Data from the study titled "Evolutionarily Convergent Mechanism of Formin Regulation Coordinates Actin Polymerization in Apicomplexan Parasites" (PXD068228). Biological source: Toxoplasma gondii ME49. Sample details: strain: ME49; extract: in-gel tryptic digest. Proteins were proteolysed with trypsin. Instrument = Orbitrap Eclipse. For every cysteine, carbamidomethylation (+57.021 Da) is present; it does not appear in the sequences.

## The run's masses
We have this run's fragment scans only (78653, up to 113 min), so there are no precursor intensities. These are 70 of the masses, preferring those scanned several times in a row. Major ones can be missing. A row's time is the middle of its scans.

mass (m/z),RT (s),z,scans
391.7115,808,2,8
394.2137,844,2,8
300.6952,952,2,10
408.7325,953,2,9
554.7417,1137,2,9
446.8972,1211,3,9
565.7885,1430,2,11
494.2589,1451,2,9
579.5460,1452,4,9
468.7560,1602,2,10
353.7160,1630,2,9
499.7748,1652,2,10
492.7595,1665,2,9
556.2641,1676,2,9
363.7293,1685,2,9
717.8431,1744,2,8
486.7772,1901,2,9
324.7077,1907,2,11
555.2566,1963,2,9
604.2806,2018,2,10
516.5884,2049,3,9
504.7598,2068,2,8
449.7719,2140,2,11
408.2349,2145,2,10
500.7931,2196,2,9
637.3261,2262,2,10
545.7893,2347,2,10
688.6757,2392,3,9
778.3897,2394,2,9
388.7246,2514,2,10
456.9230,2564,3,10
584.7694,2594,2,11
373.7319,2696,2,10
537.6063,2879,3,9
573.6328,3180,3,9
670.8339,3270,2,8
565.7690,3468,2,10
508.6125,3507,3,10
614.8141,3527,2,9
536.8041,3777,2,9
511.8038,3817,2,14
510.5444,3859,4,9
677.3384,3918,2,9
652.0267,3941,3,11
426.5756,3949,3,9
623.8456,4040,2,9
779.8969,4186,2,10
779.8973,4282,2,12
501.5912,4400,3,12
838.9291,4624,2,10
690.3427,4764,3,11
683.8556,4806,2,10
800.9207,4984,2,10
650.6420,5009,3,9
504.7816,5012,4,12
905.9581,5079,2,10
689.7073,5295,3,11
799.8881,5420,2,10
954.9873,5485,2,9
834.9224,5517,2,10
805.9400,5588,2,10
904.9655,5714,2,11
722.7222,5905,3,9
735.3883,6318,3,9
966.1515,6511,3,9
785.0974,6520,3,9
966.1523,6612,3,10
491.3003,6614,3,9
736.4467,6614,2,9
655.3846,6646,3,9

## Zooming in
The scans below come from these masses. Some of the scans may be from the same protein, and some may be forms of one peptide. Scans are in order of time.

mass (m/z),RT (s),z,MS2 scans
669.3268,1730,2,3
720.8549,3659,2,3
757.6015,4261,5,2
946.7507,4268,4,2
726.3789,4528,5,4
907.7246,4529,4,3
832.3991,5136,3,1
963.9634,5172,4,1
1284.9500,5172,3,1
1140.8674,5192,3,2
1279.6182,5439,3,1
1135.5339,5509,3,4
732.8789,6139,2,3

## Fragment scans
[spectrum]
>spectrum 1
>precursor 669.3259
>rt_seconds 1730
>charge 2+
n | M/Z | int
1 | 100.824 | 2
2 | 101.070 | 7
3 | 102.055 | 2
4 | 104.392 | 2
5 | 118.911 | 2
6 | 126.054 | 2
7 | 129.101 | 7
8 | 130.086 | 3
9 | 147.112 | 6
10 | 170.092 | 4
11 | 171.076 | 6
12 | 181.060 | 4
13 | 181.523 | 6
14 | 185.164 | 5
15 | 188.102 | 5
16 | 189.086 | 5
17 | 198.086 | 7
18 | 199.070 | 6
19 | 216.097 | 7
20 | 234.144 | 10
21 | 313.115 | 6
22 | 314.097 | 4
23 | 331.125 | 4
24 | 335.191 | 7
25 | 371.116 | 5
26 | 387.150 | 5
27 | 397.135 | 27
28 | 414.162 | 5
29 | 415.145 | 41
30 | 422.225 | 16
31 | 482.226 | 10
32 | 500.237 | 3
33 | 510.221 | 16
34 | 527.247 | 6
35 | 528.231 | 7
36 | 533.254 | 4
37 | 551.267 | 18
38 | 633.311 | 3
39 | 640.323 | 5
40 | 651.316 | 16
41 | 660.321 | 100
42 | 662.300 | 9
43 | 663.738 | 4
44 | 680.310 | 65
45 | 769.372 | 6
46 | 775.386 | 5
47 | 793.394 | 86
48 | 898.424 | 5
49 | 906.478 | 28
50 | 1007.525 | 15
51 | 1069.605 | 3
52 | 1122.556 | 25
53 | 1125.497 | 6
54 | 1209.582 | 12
Annotated peaks:
- 147.112: y1 +K
- 234.144: y2 +S
- 335.191: y3 +T
- 422.225: y4 +S
- 551.267: y5 +E
- 680.310: y6 +E
- 793.394: y7 +I
- 906.478: y8 +L
- 1007.525: y9 +T
- 1122.556: y10 +D
- 1209.582: y11 +S
- 216.097: b2 +QS
- 331.125: b3 +D
- 129.101: y1-H2O
- 130.086: y1-NH3
- 533.254: y5-H2O
- 662.300: y6-H2O
- 775.386: y7-H2O
- 198.086: b2-H2O
- 199.070: b2-NH3
- 313.115: b3-H2O
- 314.097: b3-NH3
- 414.162: b4-H2O
- 415.145: b4-NH3
- 527.247: b5-H2O
- 528.231: b5-NH3
- 640.323: b6-H2O
- 769.372: b7-H2O
- 101.070: a1
- 188.102: a2
- 660.321: prec-H2O 2+
- 171.076: internal ST-H2O
- 189.086: internal ST
- 102.055: imm. E
Best match: QSDTLIEESTSK (prob. 99%)
From: Rhoptry neck protein 4 (RON4, B6KJ32)

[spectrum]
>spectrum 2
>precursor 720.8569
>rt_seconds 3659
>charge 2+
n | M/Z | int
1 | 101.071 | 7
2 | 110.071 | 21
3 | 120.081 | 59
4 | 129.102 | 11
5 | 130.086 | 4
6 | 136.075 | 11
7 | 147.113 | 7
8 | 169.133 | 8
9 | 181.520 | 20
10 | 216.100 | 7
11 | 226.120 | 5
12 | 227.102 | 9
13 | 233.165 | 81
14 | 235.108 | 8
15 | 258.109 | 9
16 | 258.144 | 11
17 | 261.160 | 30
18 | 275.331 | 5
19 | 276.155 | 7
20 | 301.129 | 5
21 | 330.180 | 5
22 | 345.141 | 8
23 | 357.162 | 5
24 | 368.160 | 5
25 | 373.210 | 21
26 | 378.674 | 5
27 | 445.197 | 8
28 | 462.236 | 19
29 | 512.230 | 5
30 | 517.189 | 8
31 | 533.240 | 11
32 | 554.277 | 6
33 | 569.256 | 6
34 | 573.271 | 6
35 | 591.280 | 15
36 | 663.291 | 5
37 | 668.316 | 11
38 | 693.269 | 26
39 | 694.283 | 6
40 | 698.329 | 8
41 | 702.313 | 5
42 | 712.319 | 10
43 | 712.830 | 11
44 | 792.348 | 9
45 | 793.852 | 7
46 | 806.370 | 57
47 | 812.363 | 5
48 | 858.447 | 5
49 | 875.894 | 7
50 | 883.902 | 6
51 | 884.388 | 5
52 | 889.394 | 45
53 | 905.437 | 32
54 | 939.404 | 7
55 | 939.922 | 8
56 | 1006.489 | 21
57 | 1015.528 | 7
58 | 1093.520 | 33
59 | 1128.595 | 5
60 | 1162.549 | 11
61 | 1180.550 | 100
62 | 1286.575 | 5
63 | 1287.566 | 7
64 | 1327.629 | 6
Annotated peaks:
- 147.113: y1 +K
- 276.155: y2 +E
- 462.236: y3 +W
- 591.280: y4 +E
- 806.370: y6 +SQ
- 905.437: y7 +V
- 1006.489: y8 +T
- 1093.520: y9 +S
- 1180.550: y10 +S
- 1327.629: y11 +F
- 261.160: b2 +LF
- 129.102: y1-H2O
- 130.086: y1-NH3
- 258.144: y2-H2O
- 573.271: y4-H2O
- 702.313: y5-NH3
- 1162.549: y10-H2O
- 330.180: b3-H2O
- 233.165: a2
- 216.100: internal SQ
- 235.108: internal FS
- 258.109: internal QE
- 345.141: internal SQE
- 101.071: imm. Q
- 120.081: imm. F
Best match: LFSSTVSQEWEK (prob. 99%)
From: Rhoptry neck protein 4 (RON4, B6KJ32)

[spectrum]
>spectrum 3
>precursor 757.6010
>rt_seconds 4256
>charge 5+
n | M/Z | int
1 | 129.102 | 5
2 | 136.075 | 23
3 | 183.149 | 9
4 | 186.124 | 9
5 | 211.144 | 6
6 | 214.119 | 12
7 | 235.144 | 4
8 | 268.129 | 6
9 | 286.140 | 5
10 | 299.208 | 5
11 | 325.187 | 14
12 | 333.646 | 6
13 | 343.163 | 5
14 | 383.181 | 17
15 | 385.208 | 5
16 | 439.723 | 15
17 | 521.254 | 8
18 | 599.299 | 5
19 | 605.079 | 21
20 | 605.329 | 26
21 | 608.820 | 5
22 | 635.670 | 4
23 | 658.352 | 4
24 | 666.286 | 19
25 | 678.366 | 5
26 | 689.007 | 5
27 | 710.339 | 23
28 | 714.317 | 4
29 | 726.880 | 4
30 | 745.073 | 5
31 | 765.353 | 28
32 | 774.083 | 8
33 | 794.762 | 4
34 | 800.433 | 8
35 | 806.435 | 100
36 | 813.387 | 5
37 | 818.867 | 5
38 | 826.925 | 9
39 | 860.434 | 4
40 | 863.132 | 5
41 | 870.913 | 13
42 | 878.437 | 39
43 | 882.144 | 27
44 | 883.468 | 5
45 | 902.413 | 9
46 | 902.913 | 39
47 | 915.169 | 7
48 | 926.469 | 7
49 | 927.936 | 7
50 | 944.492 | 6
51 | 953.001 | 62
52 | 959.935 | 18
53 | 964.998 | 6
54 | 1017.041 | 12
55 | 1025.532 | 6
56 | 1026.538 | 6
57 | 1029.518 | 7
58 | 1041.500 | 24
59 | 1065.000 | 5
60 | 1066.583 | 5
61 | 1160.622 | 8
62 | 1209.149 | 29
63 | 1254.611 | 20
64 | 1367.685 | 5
Annotated peaks:
- 608.820: y11 2+
- 658.352: y12 2+ +V
- 726.880: y13 2+ +H
- 953.001: y17 2+
- 635.670: y17 3+
- 1017.041: y18 2+ +K
- 678.366: y18 3+
- 1066.583: y19 2+ +V
- 1160.622: y21 2+ +ST
- 774.083: y21 3+
- 1209.149: y22 2+ +P
- 806.435: y22 3+
- 863.132: y24 3+ +GI
- 882.144: y25 3+ +G
- 915.169: y26 3+ +V
- 666.286: b6
- 333.646: b6 2+
- 765.353: b7 +V
- 383.181: b7 2+
- 878.437: b8 +L
- 439.723: b8 2+
- 1041.500: b9 +Y
- 521.254: b9 2+
- 599.299: b11 2+ +VG
- 1254.611: b12 +G
- 1367.685: b13 +I
- 826.925: b16 2+ +PST
- 944.492: y17-NH3 2+
- 860.434: b8-H2O
- 183.149: internal IP-CO
- 211.144: internal IP
- 214.119: internal VGG
- 268.129: internal PST-H2O
- 286.140: internal PST
- 325.187: internal GGIP
- 385.208: internal PSTV
- 136.075: imm. Y
Best match: HSSPQEVLYVGGIPSTVKPQQVHVLGPTVSDESRR (prob. 90%)
From: Rhoptry neck protein 4 (RON4, B6KJ32)

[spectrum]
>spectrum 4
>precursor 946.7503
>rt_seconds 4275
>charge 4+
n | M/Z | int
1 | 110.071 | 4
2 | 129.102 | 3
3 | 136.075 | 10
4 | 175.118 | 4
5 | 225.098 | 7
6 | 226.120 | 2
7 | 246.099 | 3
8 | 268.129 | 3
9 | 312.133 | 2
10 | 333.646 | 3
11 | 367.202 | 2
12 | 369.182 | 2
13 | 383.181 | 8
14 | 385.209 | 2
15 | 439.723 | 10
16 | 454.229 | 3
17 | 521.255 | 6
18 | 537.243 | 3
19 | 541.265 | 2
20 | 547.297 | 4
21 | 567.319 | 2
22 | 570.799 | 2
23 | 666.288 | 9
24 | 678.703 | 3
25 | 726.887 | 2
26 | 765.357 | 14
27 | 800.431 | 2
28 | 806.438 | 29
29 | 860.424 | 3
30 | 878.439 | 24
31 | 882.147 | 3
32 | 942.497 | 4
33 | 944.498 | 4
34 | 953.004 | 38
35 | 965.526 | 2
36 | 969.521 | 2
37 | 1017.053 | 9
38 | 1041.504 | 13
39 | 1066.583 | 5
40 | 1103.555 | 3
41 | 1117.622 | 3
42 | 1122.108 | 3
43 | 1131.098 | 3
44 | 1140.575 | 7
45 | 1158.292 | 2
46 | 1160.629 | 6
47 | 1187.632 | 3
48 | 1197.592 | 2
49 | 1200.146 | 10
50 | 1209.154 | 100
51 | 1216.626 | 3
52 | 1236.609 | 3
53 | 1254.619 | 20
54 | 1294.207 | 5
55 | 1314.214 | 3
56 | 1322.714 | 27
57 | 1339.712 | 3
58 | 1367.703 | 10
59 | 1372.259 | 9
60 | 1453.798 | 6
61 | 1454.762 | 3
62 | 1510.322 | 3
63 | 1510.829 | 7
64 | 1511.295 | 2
Same neutral mass as scan 3, in a different charge state and at about the same time. Shared peaks include scan 3's y13 2+, y17 2+, y18 2+, y19 2+, y21 2+, y22 2+, y22 3+ and y25 3+.
Annotated peaks:
- 175.118: y1 +R
- 547.297: y4 +ESR
- 1103.555: y10
- 1216.626: y11 +L
- 726.887: y13 2+ +HV
- 953.004: y17 2+
- 1017.053: y18 2+ +K
- 1066.583: y19 2+ +V
- 1160.629: y21 2+ +ST
- 1209.154: y22 2+ +P
- 806.438: y22 3+
- 1294.207: y24 2+ +GI
- 1322.714: y25 2+ +G
- 882.147: y25 3+
- 1372.259: y26 2+ +V
- 1453.798: y27 2+ +Y
- 969.521: y27 3+
- 1510.322: y28 2+ +L
- 1158.292: y32 3+
- 225.098: b2 +HS
- 312.133: b3 +S
- 537.243: b5 +PQ
- 666.288: b6 +E
- 333.646: b6 2+
- 765.357: b7 +V
- 383.181: b7 2+
- 878.439: b8 +L
- 439.723: b8 2+
- 1041.504: b9 +Y
- 521.255: b9 2+
- 1140.575: b10 +V
- 1197.592: b11 +G
- 1254.619: b12 +G
- 1367.703: b13 +I
- 944.498: y17-NH3 2+
- 1200.146: y22-H2O 2+
- 1314.214: y25-NH3 2+
- 860.424: b8-H2O
- 1236.609: b12-H2O
- 1339.712: a13
- 942.497: prec-NH3 4+
- 226.120: internal PQ
- 385.209: internal PSTV
- 454.229: internal PQEV
- 567.319: internal PQEVL
- 110.071: imm. H
- 136.075: imm. Y
- 1510.829: y28 2+ iso1
Best match: HSSPQEVLYVGGIPSTVKPQQVHVLGPTVSDESRR (prob. 99%)
From: Rhoptry neck protein 4 (RON4, B6KJ32)

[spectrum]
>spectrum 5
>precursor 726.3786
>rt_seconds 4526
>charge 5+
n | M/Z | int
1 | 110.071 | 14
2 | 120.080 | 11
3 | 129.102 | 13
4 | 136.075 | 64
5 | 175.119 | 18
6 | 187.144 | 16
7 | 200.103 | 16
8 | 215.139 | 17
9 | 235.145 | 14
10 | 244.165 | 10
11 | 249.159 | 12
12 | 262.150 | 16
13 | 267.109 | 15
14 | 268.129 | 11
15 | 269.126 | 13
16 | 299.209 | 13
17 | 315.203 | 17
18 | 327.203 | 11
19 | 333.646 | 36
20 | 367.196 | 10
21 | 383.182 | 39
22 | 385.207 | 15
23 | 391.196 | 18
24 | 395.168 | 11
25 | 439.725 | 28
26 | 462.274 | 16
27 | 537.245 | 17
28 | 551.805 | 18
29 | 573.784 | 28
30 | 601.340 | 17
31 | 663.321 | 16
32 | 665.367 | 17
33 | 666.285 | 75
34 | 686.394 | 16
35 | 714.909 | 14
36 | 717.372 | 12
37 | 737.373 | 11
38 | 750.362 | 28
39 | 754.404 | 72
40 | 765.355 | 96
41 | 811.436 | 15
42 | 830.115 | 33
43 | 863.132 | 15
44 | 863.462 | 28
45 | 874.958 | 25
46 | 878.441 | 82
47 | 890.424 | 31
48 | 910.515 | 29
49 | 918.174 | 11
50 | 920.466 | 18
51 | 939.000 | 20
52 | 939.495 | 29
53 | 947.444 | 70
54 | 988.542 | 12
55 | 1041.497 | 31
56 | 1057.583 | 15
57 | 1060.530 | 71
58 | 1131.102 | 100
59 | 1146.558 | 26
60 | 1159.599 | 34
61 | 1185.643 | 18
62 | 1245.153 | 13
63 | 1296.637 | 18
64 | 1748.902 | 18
Relative to scan 3, the neutral mass is about 156.11 Da lighter. Shared peaks include scan 3's b6, b6 2+, b7, b7 2+, b8, b8 2+ and b9. Shifted by that mass, divided by the ion's charge: scan 3's y17 2+ to 874.958 (y16 2+ here), y18 2+ to 939.000 (y17 2+ here), y19 2+ to 988.542 (y18 2+ here), y22 2+ to 1131.102 (y21 2+ here), y22 3+ to 754.404 (y21 3+ here).
Annotated peaks:
- 175.119: y1 +R
- 262.150: y2 +S
- 391.196: y3 +E
- 890.424: y8
- 947.444: y9 +G
- 1060.530: y10 +L
- 1159.599: y11 +V
- 1748.902: y16
- 874.958: y16 2+
- 939.000: y17 2+ +K
- 988.542: y18 2+ +V
- 1131.102: y21 2+ +PST
- 754.404: y21 3+
- 830.115: y24 3+ +GGI
- 863.132: y25 3+ +V
- 537.245: b5
- 269.126: b5 2+
- 666.285: b6 +E
- 333.646: b6 2+
- 765.355: b7 +V
- 383.182: b7 2+
- 878.441: b8 +L
- 439.725: b8 2+
- 1041.497: b9 +Y
- 327.203: internal VGGI
- 385.207: internal PSTV
- 110.071: imm. H
- 136.075: imm. Y
- 863.462: y25 3+ iso1
- 939.495: y17 2+ iso1
Best match: HSSPQEVLYVGGIPSTVKPQQVHVLGPTVSDESR (prob. 99%)
From: Rhoptry neck protein 4 (RON4, B6KJ32)

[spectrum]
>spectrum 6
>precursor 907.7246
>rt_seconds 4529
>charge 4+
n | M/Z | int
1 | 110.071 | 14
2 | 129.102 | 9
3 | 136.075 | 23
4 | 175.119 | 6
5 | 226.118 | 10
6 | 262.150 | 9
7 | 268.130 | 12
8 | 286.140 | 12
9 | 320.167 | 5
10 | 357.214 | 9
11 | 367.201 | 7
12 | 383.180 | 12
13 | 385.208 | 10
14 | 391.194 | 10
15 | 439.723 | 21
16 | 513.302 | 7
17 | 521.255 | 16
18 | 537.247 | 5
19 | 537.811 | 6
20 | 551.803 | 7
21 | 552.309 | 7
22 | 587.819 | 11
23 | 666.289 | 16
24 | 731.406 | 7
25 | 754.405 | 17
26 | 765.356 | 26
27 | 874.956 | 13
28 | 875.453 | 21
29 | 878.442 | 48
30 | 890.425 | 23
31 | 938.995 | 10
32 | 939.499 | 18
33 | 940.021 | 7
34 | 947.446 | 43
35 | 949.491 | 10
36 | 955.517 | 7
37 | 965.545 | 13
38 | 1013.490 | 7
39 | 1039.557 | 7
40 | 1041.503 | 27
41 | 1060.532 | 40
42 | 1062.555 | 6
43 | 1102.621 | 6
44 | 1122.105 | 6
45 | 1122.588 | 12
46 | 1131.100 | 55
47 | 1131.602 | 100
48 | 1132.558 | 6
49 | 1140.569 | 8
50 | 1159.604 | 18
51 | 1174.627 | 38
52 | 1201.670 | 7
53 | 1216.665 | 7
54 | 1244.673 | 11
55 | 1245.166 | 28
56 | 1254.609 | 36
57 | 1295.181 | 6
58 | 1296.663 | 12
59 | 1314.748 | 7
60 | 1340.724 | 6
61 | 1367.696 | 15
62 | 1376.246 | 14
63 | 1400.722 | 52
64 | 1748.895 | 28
Same neutral mass as scan 5, in a different charge state and at about the same time. The peaks in common include that scan's y9, y10, y11, y16, y16 2+, y17 2+, y21 2+ and y21 3+.
Annotated peaks:
- 175.119: y1 +R
- 262.150: y2 +S
- 391.194: y3 +E
- 890.425: y8
- 947.446: y9 +G
- 1060.532: y10 +L
- 1159.604: y11 +V
- 1296.663: y12 +H
- 1748.895: y16
- 874.956: y16 2+
- 938.995: y17 2+ +K
- 1131.100: y21 2+
- 754.405: y21 3+
- 1244.673: y24 2+ +GGI
- 537.247: b5
- 666.289: b6 +E
- 765.356: b7 +V
- 383.180: b7 2+
- 878.442: b8 +L
- 439.723: b8 2+
- 1041.503: b9 +Y
- 521.255: b9 2+
- 1140.569: b10 +V
- 1254.609: b12 +GG
- 1367.696: b13 +I
- 1122.105: y21-H2O 2+
- 1122.588: y21-NH3 2+
- 226.118: internal PQ
- 268.130: internal PST-H2O
- 286.140: internal PST
- 385.208: internal PSTV
- 513.302: internal PSTVK
- 110.071: imm. H
- 136.075: imm. Y
- 875.453: y16 2+ iso1
- 939.499: y17 2+ iso1
- 1131.602: y21 2+ iso1
- 1245.166: y24 2+ iso1
Best match: HSSPQEVLYVGGIPSTVKPQQVHVLGPTVSDESR (prob. 99%)
From: Rhoptry neck protein 4 (RON4, B6KJ32)

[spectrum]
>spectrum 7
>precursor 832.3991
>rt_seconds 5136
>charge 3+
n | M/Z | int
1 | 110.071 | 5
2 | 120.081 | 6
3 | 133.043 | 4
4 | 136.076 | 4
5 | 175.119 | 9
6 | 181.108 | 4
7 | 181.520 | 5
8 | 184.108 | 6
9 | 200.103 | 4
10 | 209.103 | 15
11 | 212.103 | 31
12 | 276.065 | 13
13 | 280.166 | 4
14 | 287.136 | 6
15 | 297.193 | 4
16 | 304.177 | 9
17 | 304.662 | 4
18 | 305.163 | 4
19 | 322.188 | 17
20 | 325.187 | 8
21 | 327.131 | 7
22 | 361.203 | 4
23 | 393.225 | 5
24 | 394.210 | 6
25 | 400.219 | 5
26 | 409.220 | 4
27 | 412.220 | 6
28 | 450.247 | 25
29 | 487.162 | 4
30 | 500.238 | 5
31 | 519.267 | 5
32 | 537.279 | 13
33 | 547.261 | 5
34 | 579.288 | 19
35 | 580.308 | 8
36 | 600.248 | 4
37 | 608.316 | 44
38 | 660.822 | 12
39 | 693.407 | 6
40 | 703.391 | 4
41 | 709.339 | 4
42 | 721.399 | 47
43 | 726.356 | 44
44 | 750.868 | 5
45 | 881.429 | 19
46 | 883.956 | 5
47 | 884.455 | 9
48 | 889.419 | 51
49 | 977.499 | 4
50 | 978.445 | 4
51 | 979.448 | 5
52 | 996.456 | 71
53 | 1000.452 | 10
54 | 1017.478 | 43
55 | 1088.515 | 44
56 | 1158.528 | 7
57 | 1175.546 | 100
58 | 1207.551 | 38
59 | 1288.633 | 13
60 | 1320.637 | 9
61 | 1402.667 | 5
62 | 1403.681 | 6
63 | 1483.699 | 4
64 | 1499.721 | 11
Annotated peaks:
- 175.119: y1 +R
- 393.225: y3 +AF
- 450.247: y4 +G
- 579.288: y5 +E
- 726.356: y6 +F
- 889.419: y7 +Y
- 1017.478: y8 +Q
- 1088.515: y9 +A
- 1175.546: y10 +S
- 1288.633: y11 +I
- 1402.667: y12 +N
- 1499.721: y13 +P
- 209.103: b2 +HA
- 322.188: b3 +L
- 409.220: b4 +S
- 537.279: b5 +Q
- 608.316: b6 +A
- 304.662: b6 2+
- 721.399: b7 +I
- 361.203: b7 2+
- 881.429: b8 +C
- 996.456: b9 +D
- 547.261: b10 2+ +P
- 1207.551: b11 +N
- 1320.637: b12 +I
- 660.822: b12 2+
- 305.163: y2-NH3
- 1000.452: y8-NH3
- 500.238: y8-H2O 2+
- 1158.528: y10-NH3
- 304.177: b3-H2O
- 519.267: b5-H2O
- 703.391: b7-H2O
- 978.445: b9-H2O
- 181.108: a2
- 693.407: a7
- 184.108: internal PN-CO
- 200.103: internal QA
- 212.103: internal PN
- 276.065: internal CD
- 287.136: internal SQA
- 325.187: internal PNI
- 327.131: internal DPN
- 400.219: internal ALSQ
- 412.220: internal PNIS
- 487.162: internal CDPN
- 110.071: imm. H
- 120.081: imm. F
- 133.043: imm. C(cam)
- 136.076: imm. Y
- 979.448: b9-H2O iso1
- 1403.681: y12 iso1
Best match: HALSQAICDPNISAQYFEGAFR (prob. 99%)
From: Rhoptry neck protein 4 (RON4, B6KJ32)

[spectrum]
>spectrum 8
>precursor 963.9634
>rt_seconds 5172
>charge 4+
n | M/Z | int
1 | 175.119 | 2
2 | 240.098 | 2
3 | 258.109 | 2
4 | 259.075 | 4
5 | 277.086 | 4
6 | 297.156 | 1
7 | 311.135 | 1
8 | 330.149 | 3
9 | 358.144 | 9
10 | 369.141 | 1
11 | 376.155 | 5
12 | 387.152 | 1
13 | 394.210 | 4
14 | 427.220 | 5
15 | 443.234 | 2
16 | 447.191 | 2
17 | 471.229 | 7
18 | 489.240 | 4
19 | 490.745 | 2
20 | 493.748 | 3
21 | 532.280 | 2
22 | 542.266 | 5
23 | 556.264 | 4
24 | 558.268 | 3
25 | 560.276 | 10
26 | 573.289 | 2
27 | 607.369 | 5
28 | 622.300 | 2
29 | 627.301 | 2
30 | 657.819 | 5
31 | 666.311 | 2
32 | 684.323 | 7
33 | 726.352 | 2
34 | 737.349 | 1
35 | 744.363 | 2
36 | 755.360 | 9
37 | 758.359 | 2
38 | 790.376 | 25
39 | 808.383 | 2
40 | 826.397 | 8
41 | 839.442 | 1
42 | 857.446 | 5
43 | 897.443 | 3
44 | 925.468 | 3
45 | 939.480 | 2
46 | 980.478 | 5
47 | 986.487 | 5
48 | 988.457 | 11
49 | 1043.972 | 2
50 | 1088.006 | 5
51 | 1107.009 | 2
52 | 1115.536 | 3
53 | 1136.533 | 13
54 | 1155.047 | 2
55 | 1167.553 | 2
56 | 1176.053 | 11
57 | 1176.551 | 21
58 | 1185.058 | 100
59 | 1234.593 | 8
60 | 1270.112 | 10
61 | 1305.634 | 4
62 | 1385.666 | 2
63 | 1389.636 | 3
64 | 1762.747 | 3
Annotated peaks:
- 175.119: y1 +R
- 607.369: y4 +RIY
- 980.478: y7 +EED
- 490.745: y7 2+
- 758.359: y12 2+
- 988.457: y16 2+
- 1088.006: y18 2+ +AQ
- 1136.533: y19 2+ +P
- 1185.058: y20 2+ +P
- 790.376: y20 3+
- 1234.593: y21 2+ +V
- 1270.112: y22 2+ +A
- 1305.634: y23 2+ +A
- 277.086: b2 +EM(ox)
- 376.155: b3 +V
- 489.240: b4 +L
- 560.276: b5 +A
- 744.363: b7 +PS
- 857.446: b8 +L
- 986.487: b9 +E
- 1115.536: b10 +E
- 1385.666: b13 +QAA
- 1043.972: y17-NH3 2+
- 1176.053: y20-H2O 2+
- 1176.551: y20-NH3 2+
- 259.075: b2-H2O
- 358.144: b3-H2O
- 471.229: b4-H2O
- 542.266: b5-H2O
- 726.352: b7-H2O
- 839.442: b8-H2O
- 532.280: a5
- 240.098: internal EQ-H2O
- 258.109: internal EQ
- 297.156: internal PAQ
- 369.141: internal EEQ-H2O
- 387.152: internal EEQ
- 394.210: internal PPAQ
- 427.220: internal PSLE
- 556.264: internal PSLEE
- 684.323: internal PSLEEQ
Best match: EM(ox)VLAPSLEEQAAVPPAQPAYETVYGDEEDRIYR (prob. 99%)
From: Rhoptry neck protein 4 (RON4, B6KJ32)

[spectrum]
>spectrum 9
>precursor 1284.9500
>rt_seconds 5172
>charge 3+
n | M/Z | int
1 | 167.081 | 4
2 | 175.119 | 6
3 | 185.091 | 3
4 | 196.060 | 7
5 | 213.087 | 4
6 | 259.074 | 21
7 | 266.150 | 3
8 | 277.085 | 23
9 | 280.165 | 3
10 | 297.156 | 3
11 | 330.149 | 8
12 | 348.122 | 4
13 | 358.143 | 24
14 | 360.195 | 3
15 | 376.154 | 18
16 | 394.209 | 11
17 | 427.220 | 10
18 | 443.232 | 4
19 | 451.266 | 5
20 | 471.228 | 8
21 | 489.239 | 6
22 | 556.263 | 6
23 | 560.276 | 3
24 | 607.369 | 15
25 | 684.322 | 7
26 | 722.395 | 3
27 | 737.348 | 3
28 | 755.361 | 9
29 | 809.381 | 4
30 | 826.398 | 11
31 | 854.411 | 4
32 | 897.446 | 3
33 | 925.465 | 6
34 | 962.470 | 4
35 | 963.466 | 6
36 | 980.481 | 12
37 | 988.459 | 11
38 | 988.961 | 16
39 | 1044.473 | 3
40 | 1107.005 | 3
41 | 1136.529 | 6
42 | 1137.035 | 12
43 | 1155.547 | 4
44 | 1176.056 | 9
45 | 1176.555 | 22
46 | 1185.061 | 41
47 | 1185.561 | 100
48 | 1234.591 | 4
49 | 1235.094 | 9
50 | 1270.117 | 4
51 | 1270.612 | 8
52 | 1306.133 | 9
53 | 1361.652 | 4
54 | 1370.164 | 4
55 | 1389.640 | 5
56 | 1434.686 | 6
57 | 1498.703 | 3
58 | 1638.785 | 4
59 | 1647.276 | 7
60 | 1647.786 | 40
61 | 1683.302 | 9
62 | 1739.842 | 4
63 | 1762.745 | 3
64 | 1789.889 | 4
The same neutral mass as scan 8, in a different charge state and at about the same time. Shared peaks include scan 8's y1, y4, y7, y16 2+, y19 2+, y20 2+, y21 2+ and y22 2+.
Annotated peaks:
- 175.119: y1 +R
- 451.266: y3 +IY
- 607.369: y4 +R
- 722.395: y5 +D
- 980.481: y7 +EE
- 988.459: y16 2+
- 1136.529: y19 2+ +PAQ
- 1185.061: y20 2+ +P
- 1234.591: y21 2+ +V
- 1270.117: y22 2+ +A
- 1498.703: y26 2+
- 1647.276: y29 2+ +PSL
- 277.085: b2 +EM(ox)
- 376.154: b3 +V
- 489.239: b4 +L
- 560.276: b5 +A
- 962.470: y7-H2O
- 1176.056: y20-H2O 2+
- 1176.555: y20-NH3 2+
- 1638.785: y29-NH3 2+
- 213.087: b2-CH4SO
- 259.074: b2-H2O
- 358.143: b3-H2O
- 471.228: b4-H2O
- 167.081: internal PS-H2O
- 185.091: internal PS
- 266.150: internal PPA
- 297.156: internal PAQ
- 360.195: internal M(ox)VL
- 394.209: internal PPAQ
- 427.220: internal PSLE
- 556.263: internal PSLEE
- 684.322: internal PSLEEQ
- 988.961: y16 2+ iso1
- 1137.035: y19 2+ iso1
- 1185.561: y20 2+ iso1
- 1235.094: y21 2+ iso1
- 1270.612: y22 2+ iso1
Best match: EM(ox)VLAPSLEEQAAVPPAQPAYETVYGDEEDRIYR (prob. 90%)
From: Rhoptry neck protein 4 (RON4, B6KJ32)

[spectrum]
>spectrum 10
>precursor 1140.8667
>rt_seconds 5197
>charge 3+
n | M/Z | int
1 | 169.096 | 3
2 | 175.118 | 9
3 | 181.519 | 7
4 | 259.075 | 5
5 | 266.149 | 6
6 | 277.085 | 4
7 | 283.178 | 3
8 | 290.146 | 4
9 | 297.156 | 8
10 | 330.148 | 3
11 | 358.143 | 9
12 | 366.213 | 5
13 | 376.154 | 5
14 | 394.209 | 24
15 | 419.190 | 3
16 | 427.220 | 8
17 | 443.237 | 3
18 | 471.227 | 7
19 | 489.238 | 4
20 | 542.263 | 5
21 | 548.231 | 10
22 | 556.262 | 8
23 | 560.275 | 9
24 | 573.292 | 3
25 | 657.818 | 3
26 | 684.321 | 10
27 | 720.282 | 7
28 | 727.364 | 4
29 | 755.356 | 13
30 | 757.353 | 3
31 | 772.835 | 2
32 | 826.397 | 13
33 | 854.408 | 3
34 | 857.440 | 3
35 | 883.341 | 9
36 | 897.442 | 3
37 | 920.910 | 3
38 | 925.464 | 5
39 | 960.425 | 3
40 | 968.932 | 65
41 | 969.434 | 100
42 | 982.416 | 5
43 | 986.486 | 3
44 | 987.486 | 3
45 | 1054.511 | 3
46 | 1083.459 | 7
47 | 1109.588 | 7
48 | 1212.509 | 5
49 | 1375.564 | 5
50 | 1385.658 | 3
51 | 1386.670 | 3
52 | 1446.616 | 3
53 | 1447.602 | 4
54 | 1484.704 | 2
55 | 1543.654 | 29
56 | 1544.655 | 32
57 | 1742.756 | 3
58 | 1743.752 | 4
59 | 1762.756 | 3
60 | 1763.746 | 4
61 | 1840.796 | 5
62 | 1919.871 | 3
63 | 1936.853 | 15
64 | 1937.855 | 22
Relative to scan 8, the neutral mass is about 432.25 Da lighter. The peaks in common include scan 8's b2, b3, b4, b5, b8, b9, b13 and y1. Moved by the same mass, divided by the ion's charge: that scan's y7 to 548.231 (y4 here), y20 2+ to 968.932 (y17 2+ here).
Annotated peaks:
- 175.118: y1 +R
- 290.146: y2 +D
- 419.190: y3 +E
- 548.231: y4 +E
- 720.282: y6 +GD
- 883.341: y7 +Y
- 982.416: y8 +V
- 1083.459: y9 +T
- 1212.509: y10 +E
- 1375.564: y11 +Y
- 1446.616: y12 +A
- 1543.654: y13 +P
- 1742.756: y15 +AQ
- 1936.853: y17 +PP
- 968.932: y17 2+
- 277.085: b2 +EM(ox)
- 376.154: b3 +V
- 489.238: b4 +L
- 560.275: b5 +A
- 857.440: b8 +PSL
- 986.486: b9 +E
- 1385.658: b13
- 960.425: y17-NH3 2+
- 259.075: b2-H2O
- 358.143: b3-H2O
- 471.227: b4-H2O
- 542.263: b5-H2O
- 169.096: internal AP
- 266.149: internal PPA
- 297.156: internal PAQ
- 394.209: internal PPAQ
- 427.220: internal PSLE
- 556.262: internal PSLEE
- 684.321: internal PSLEEQ
- 969.434: y17 2+ iso1
- 987.486: b9 iso1
- 1386.670: b13 iso1
- 1544.655: y13 iso1
- 1743.752: y15 iso1
- 1937.855: y17 iso1
Best match: EM(ox)VLAPSLEEQAAVPPAQPAYETVYGDEEDR (prob. 99%)
From: Rhoptry neck protein 4 (RON4, B6KJ32)

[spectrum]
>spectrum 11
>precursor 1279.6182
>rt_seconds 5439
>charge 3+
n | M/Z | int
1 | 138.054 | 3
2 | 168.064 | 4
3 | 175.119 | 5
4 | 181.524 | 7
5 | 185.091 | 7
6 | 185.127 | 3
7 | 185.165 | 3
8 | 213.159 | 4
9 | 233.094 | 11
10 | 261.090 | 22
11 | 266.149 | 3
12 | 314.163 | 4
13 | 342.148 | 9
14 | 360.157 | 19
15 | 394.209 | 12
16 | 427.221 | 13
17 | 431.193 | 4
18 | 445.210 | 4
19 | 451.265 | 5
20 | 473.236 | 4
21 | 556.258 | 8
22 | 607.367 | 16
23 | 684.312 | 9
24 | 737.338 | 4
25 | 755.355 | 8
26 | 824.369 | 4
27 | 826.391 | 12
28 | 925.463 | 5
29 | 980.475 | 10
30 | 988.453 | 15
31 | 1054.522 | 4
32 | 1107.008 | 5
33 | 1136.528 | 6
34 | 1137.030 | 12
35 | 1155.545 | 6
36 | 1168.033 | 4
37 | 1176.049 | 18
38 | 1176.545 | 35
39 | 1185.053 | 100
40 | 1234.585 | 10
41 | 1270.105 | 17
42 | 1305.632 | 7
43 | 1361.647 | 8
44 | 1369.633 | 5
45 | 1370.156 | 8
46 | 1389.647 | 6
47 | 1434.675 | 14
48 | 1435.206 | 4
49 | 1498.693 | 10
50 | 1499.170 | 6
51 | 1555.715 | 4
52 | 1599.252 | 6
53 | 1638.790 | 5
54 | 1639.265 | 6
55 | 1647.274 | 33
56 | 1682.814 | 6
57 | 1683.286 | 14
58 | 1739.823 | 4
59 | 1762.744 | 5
Compared with scan 8, this peptide measures about 15.99 Da lighter. Recurring here: scan 8's y4, y7, y16 2+, y19 2+, y20 2+, y21 2+, y22 2+ and y23 2+. Moved by the same mass: scan 8's b2 to 261.090, b3 to 360.157, b4 to 473.236.
Annotated peaks:
- 175.119: y1 +R
- 451.265: y3 +IY
- 607.367: y4 +R
- 980.475: y7 +EED
- 988.453: y16 2+
- 1136.528: y19 2+ +PAQ
- 1185.053: y20 2+ +P
- 1234.585: y21 2+ +V
- 1270.105: y22 2+ +A
- 1305.632: y23 2+ +A
- 1498.693: y26 2+ +EEQ
- 1647.274: y29 2+ +PSL
- 1682.814: y30 2+ +A
- 261.090: b2 +EM
- 360.157: b3 +V
- 473.236: b4 +L
- 1176.049: y20-H2O 2+
- 1176.545: y20-NH3 2+
- 342.148: b3-H2O
- 233.094: a2
- 185.091: internal PS
- 185.127: internal LA
- 185.165: internal VL-CO
- 213.159: internal VL
- 266.149: internal PPA
- 394.209: internal PPAQ
- 427.221: internal PSLE
- 556.258: internal PSLEE
- 1137.030: y19 2+ iso1
Best match: EMVLAPSLEEQAAVPPAQPAYETVYGDEEDRIYR (prob. 90%)
From: Rhoptry neck protein 4 (RON4, B6KJ32)

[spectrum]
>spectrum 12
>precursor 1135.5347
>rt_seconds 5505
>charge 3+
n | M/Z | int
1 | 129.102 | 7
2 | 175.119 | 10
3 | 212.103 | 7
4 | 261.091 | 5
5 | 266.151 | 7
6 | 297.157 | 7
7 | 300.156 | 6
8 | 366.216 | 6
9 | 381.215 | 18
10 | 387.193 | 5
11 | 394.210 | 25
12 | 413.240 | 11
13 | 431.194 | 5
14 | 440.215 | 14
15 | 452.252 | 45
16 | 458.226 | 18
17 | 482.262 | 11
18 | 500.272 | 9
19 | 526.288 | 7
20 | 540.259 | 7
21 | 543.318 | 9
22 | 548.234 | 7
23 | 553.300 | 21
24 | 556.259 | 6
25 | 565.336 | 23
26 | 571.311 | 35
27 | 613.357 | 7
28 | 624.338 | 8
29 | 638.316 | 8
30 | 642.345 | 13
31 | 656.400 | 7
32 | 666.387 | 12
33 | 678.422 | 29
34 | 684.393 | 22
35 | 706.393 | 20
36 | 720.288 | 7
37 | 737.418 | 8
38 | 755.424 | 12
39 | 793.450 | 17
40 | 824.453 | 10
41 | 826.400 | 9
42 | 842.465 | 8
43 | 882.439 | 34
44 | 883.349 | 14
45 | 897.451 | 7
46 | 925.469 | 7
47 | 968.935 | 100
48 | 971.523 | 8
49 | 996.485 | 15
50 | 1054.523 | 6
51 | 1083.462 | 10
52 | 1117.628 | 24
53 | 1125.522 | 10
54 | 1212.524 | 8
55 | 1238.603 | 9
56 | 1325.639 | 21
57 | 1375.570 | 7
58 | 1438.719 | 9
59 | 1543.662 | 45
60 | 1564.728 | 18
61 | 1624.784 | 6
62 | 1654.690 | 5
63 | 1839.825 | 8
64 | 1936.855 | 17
Against scan 10, this peptide measures about 16.00 Da lighter. Recurring here: scan 10's y6, y7, y9, y10, y11, y13, y17 and y17 2+. Moved by the same mass: that scan's b2 to 261.091.
Annotated peaks:
- 175.119: y1 +R
- 548.234: y4 +EED
- 720.288: y6 +GD
- 883.349: y7 +Y
- 1083.462: y9 +TV
- 1212.524: y10 +E
- 1375.570: y11 +Y
- 1543.662: y13 +PA
- 1839.825: y16 +PAQ
- 1936.855: y17 +P
- 968.935: y17 2+
- 261.091: b2 +EM
- 1654.690: y14-NH3
- 266.151: internal PPA
- 297.157: internal PAQ
- 394.210: internal PPAQ
Best match: EMVLAPSLEEQAAVPPAQPAYETVYGDEEDR (prob. 90%)
From: Rhoptry neck protein 4 (RON4, B6KJ32)

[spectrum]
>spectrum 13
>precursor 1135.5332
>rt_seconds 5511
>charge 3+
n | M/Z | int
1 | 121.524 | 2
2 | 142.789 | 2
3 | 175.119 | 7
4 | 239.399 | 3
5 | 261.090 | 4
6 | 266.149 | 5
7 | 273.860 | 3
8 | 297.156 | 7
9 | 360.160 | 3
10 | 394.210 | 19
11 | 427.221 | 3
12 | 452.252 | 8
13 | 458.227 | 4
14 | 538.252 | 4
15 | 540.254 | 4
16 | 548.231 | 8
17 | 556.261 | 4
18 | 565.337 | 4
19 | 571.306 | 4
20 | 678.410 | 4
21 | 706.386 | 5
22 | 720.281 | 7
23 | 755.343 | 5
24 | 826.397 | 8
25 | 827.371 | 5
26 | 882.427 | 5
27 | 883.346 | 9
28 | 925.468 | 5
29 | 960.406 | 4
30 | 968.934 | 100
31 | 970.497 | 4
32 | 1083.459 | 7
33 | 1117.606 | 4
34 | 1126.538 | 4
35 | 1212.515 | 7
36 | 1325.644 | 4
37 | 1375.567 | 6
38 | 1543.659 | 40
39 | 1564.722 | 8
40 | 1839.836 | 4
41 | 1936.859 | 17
The same precursor as scan 12 and at about the same time. Recurring here: scan 12's y6, y7, y9, y10, y11, y13, y17 and y17 2+.
Annotated peaks:
- 175.119: y1 +R
- 548.231: y4 +EED
- 720.281: y6 +GD
- 883.346: y7 +Y
- 1083.459: y9 +TV
- 1212.515: y10 +E
- 1375.567: y11 +Y
- 1543.659: y13 +PA
- 1936.859: y17
- 968.934: y17 2+
- 261.090: b2 +EM
- 360.160: b3 +V
- 970.497: b9
- 266.149: internal PPA
- 297.156: internal PAQ
- 394.210: internal PPAQ
- 427.221: internal PSLE
- 556.261: internal PSLEE
Best match: EMVLAPSLEEQAAVPPAQPAYETVYGDEEDR (prob. 90%)
From: Rhoptry neck protein 4 (RON4, B6KJ32)

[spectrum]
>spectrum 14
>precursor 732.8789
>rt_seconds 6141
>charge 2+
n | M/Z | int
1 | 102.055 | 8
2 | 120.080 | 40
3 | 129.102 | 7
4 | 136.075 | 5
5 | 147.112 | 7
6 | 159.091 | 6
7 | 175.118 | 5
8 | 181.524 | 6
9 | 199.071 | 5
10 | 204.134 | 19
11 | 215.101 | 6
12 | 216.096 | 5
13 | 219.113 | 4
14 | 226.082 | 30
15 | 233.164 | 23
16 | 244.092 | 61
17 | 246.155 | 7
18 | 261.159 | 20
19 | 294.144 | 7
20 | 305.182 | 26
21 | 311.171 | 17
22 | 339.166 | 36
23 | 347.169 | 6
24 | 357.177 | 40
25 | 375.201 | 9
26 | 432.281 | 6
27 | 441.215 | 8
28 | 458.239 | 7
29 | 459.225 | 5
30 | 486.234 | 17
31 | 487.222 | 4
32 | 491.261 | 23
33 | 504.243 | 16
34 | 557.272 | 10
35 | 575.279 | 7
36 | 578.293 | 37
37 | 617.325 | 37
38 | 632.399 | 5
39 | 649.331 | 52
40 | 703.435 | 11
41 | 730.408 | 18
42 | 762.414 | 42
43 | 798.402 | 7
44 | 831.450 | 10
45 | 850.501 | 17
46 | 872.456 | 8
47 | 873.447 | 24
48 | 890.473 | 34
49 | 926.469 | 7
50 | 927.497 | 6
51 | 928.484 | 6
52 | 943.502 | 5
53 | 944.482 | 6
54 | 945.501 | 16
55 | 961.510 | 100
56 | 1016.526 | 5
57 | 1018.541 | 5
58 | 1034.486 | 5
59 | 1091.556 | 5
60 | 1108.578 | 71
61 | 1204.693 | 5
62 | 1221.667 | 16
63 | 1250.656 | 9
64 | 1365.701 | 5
Annotated peaks:
- 147.112: y1 +K
- 204.134: y2 +G
- 305.182: y3 +T
- 491.261: y4 +W
- 578.293: y5 +S
- 649.331: y6 +A
- 762.414: y7 +L
- 890.473: y8 +Q
- 961.510: y9 +A
- 1108.578: y10 +F
- 1221.667: y11 +L
- 244.092: b2 +EN
- 357.177: b3 +L
- 504.243: b4 +F
- 575.279: b5 +A
- 129.102: y1-H2O
- 872.456: y8-H2O
- 873.447: y8-NH3
- 943.502: y9-H2O
- 944.482: y9-NH3
- 1091.556: y10-NH3
- 226.082: b2-H2O
- 339.166: b3-H2O
- 486.234: b4-H2O
- 487.222: b4-NH3
- 557.272: b5-H2O
- 102.055: a1
- 216.096: a2
- 219.113: internal FA
- 233.164: internal LF-CO
- 261.159: internal LF
- 347.169: internal FAQ
- 375.201: internal NLF
- 458.239: internal LASW
- 120.080: imm. F
- 159.091: imm. W
Best match: ENLFAQLASWTGK (prob. 99%)
From: Rhoptry neck protein 4 (RON4, B6KJ32)

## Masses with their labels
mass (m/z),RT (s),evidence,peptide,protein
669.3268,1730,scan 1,QSDTLIEESTSK,RON4
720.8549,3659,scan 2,LFSSTVSQEWEK,RON4
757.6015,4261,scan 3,HSSPQEVLYVGGIPSTVKPQQVHVLGPTVSDESRR,RON4
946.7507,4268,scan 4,HSSPQEVLYVGGIPSTVKPQQVHVLGPTVSDESRR,RON4
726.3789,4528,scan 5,HSSPQEVLYVGGIPSTVKPQQVHVLGPTVSDESR,RON4
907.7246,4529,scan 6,HSSPQEVLYVGGIPSTVKPQQVHVLGPTVSDESR,RON4
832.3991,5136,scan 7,HALSQAICDPNISAQYFEGAFR,RON4
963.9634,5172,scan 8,EM(ox)VLAPSLEEQAAVPPAQPAYETVYGDEEDRIYR,RON4
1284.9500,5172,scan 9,EM(ox)VLAPSLEEQAAVPPAQPAYETVYGDEEDRIYR,RON4
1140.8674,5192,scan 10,EM(ox)VLAPSLEEQAAVPPAQPAYETVYGDEEDR,RON4
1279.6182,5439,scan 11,EMVLAPSLEEQAAVPPAQPAYETVYGDEEDRIYR,RON4
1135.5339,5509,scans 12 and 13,EMVLAPSLEEQAAVPPAQPAYETVYGDEEDR,RON4
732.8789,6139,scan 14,ENLFAQLASWTGK,RON4

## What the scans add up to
- Scans 1, 2, 3, 4, 5, 6, 7, 8, 9, 10, 11, 12, 13 and 14: 8 peptides of Rhoptry neck protein 4 (RON4, B6KJ32). These scans cover residues 770-850, 857-891 and 969-980 of its 984 residues.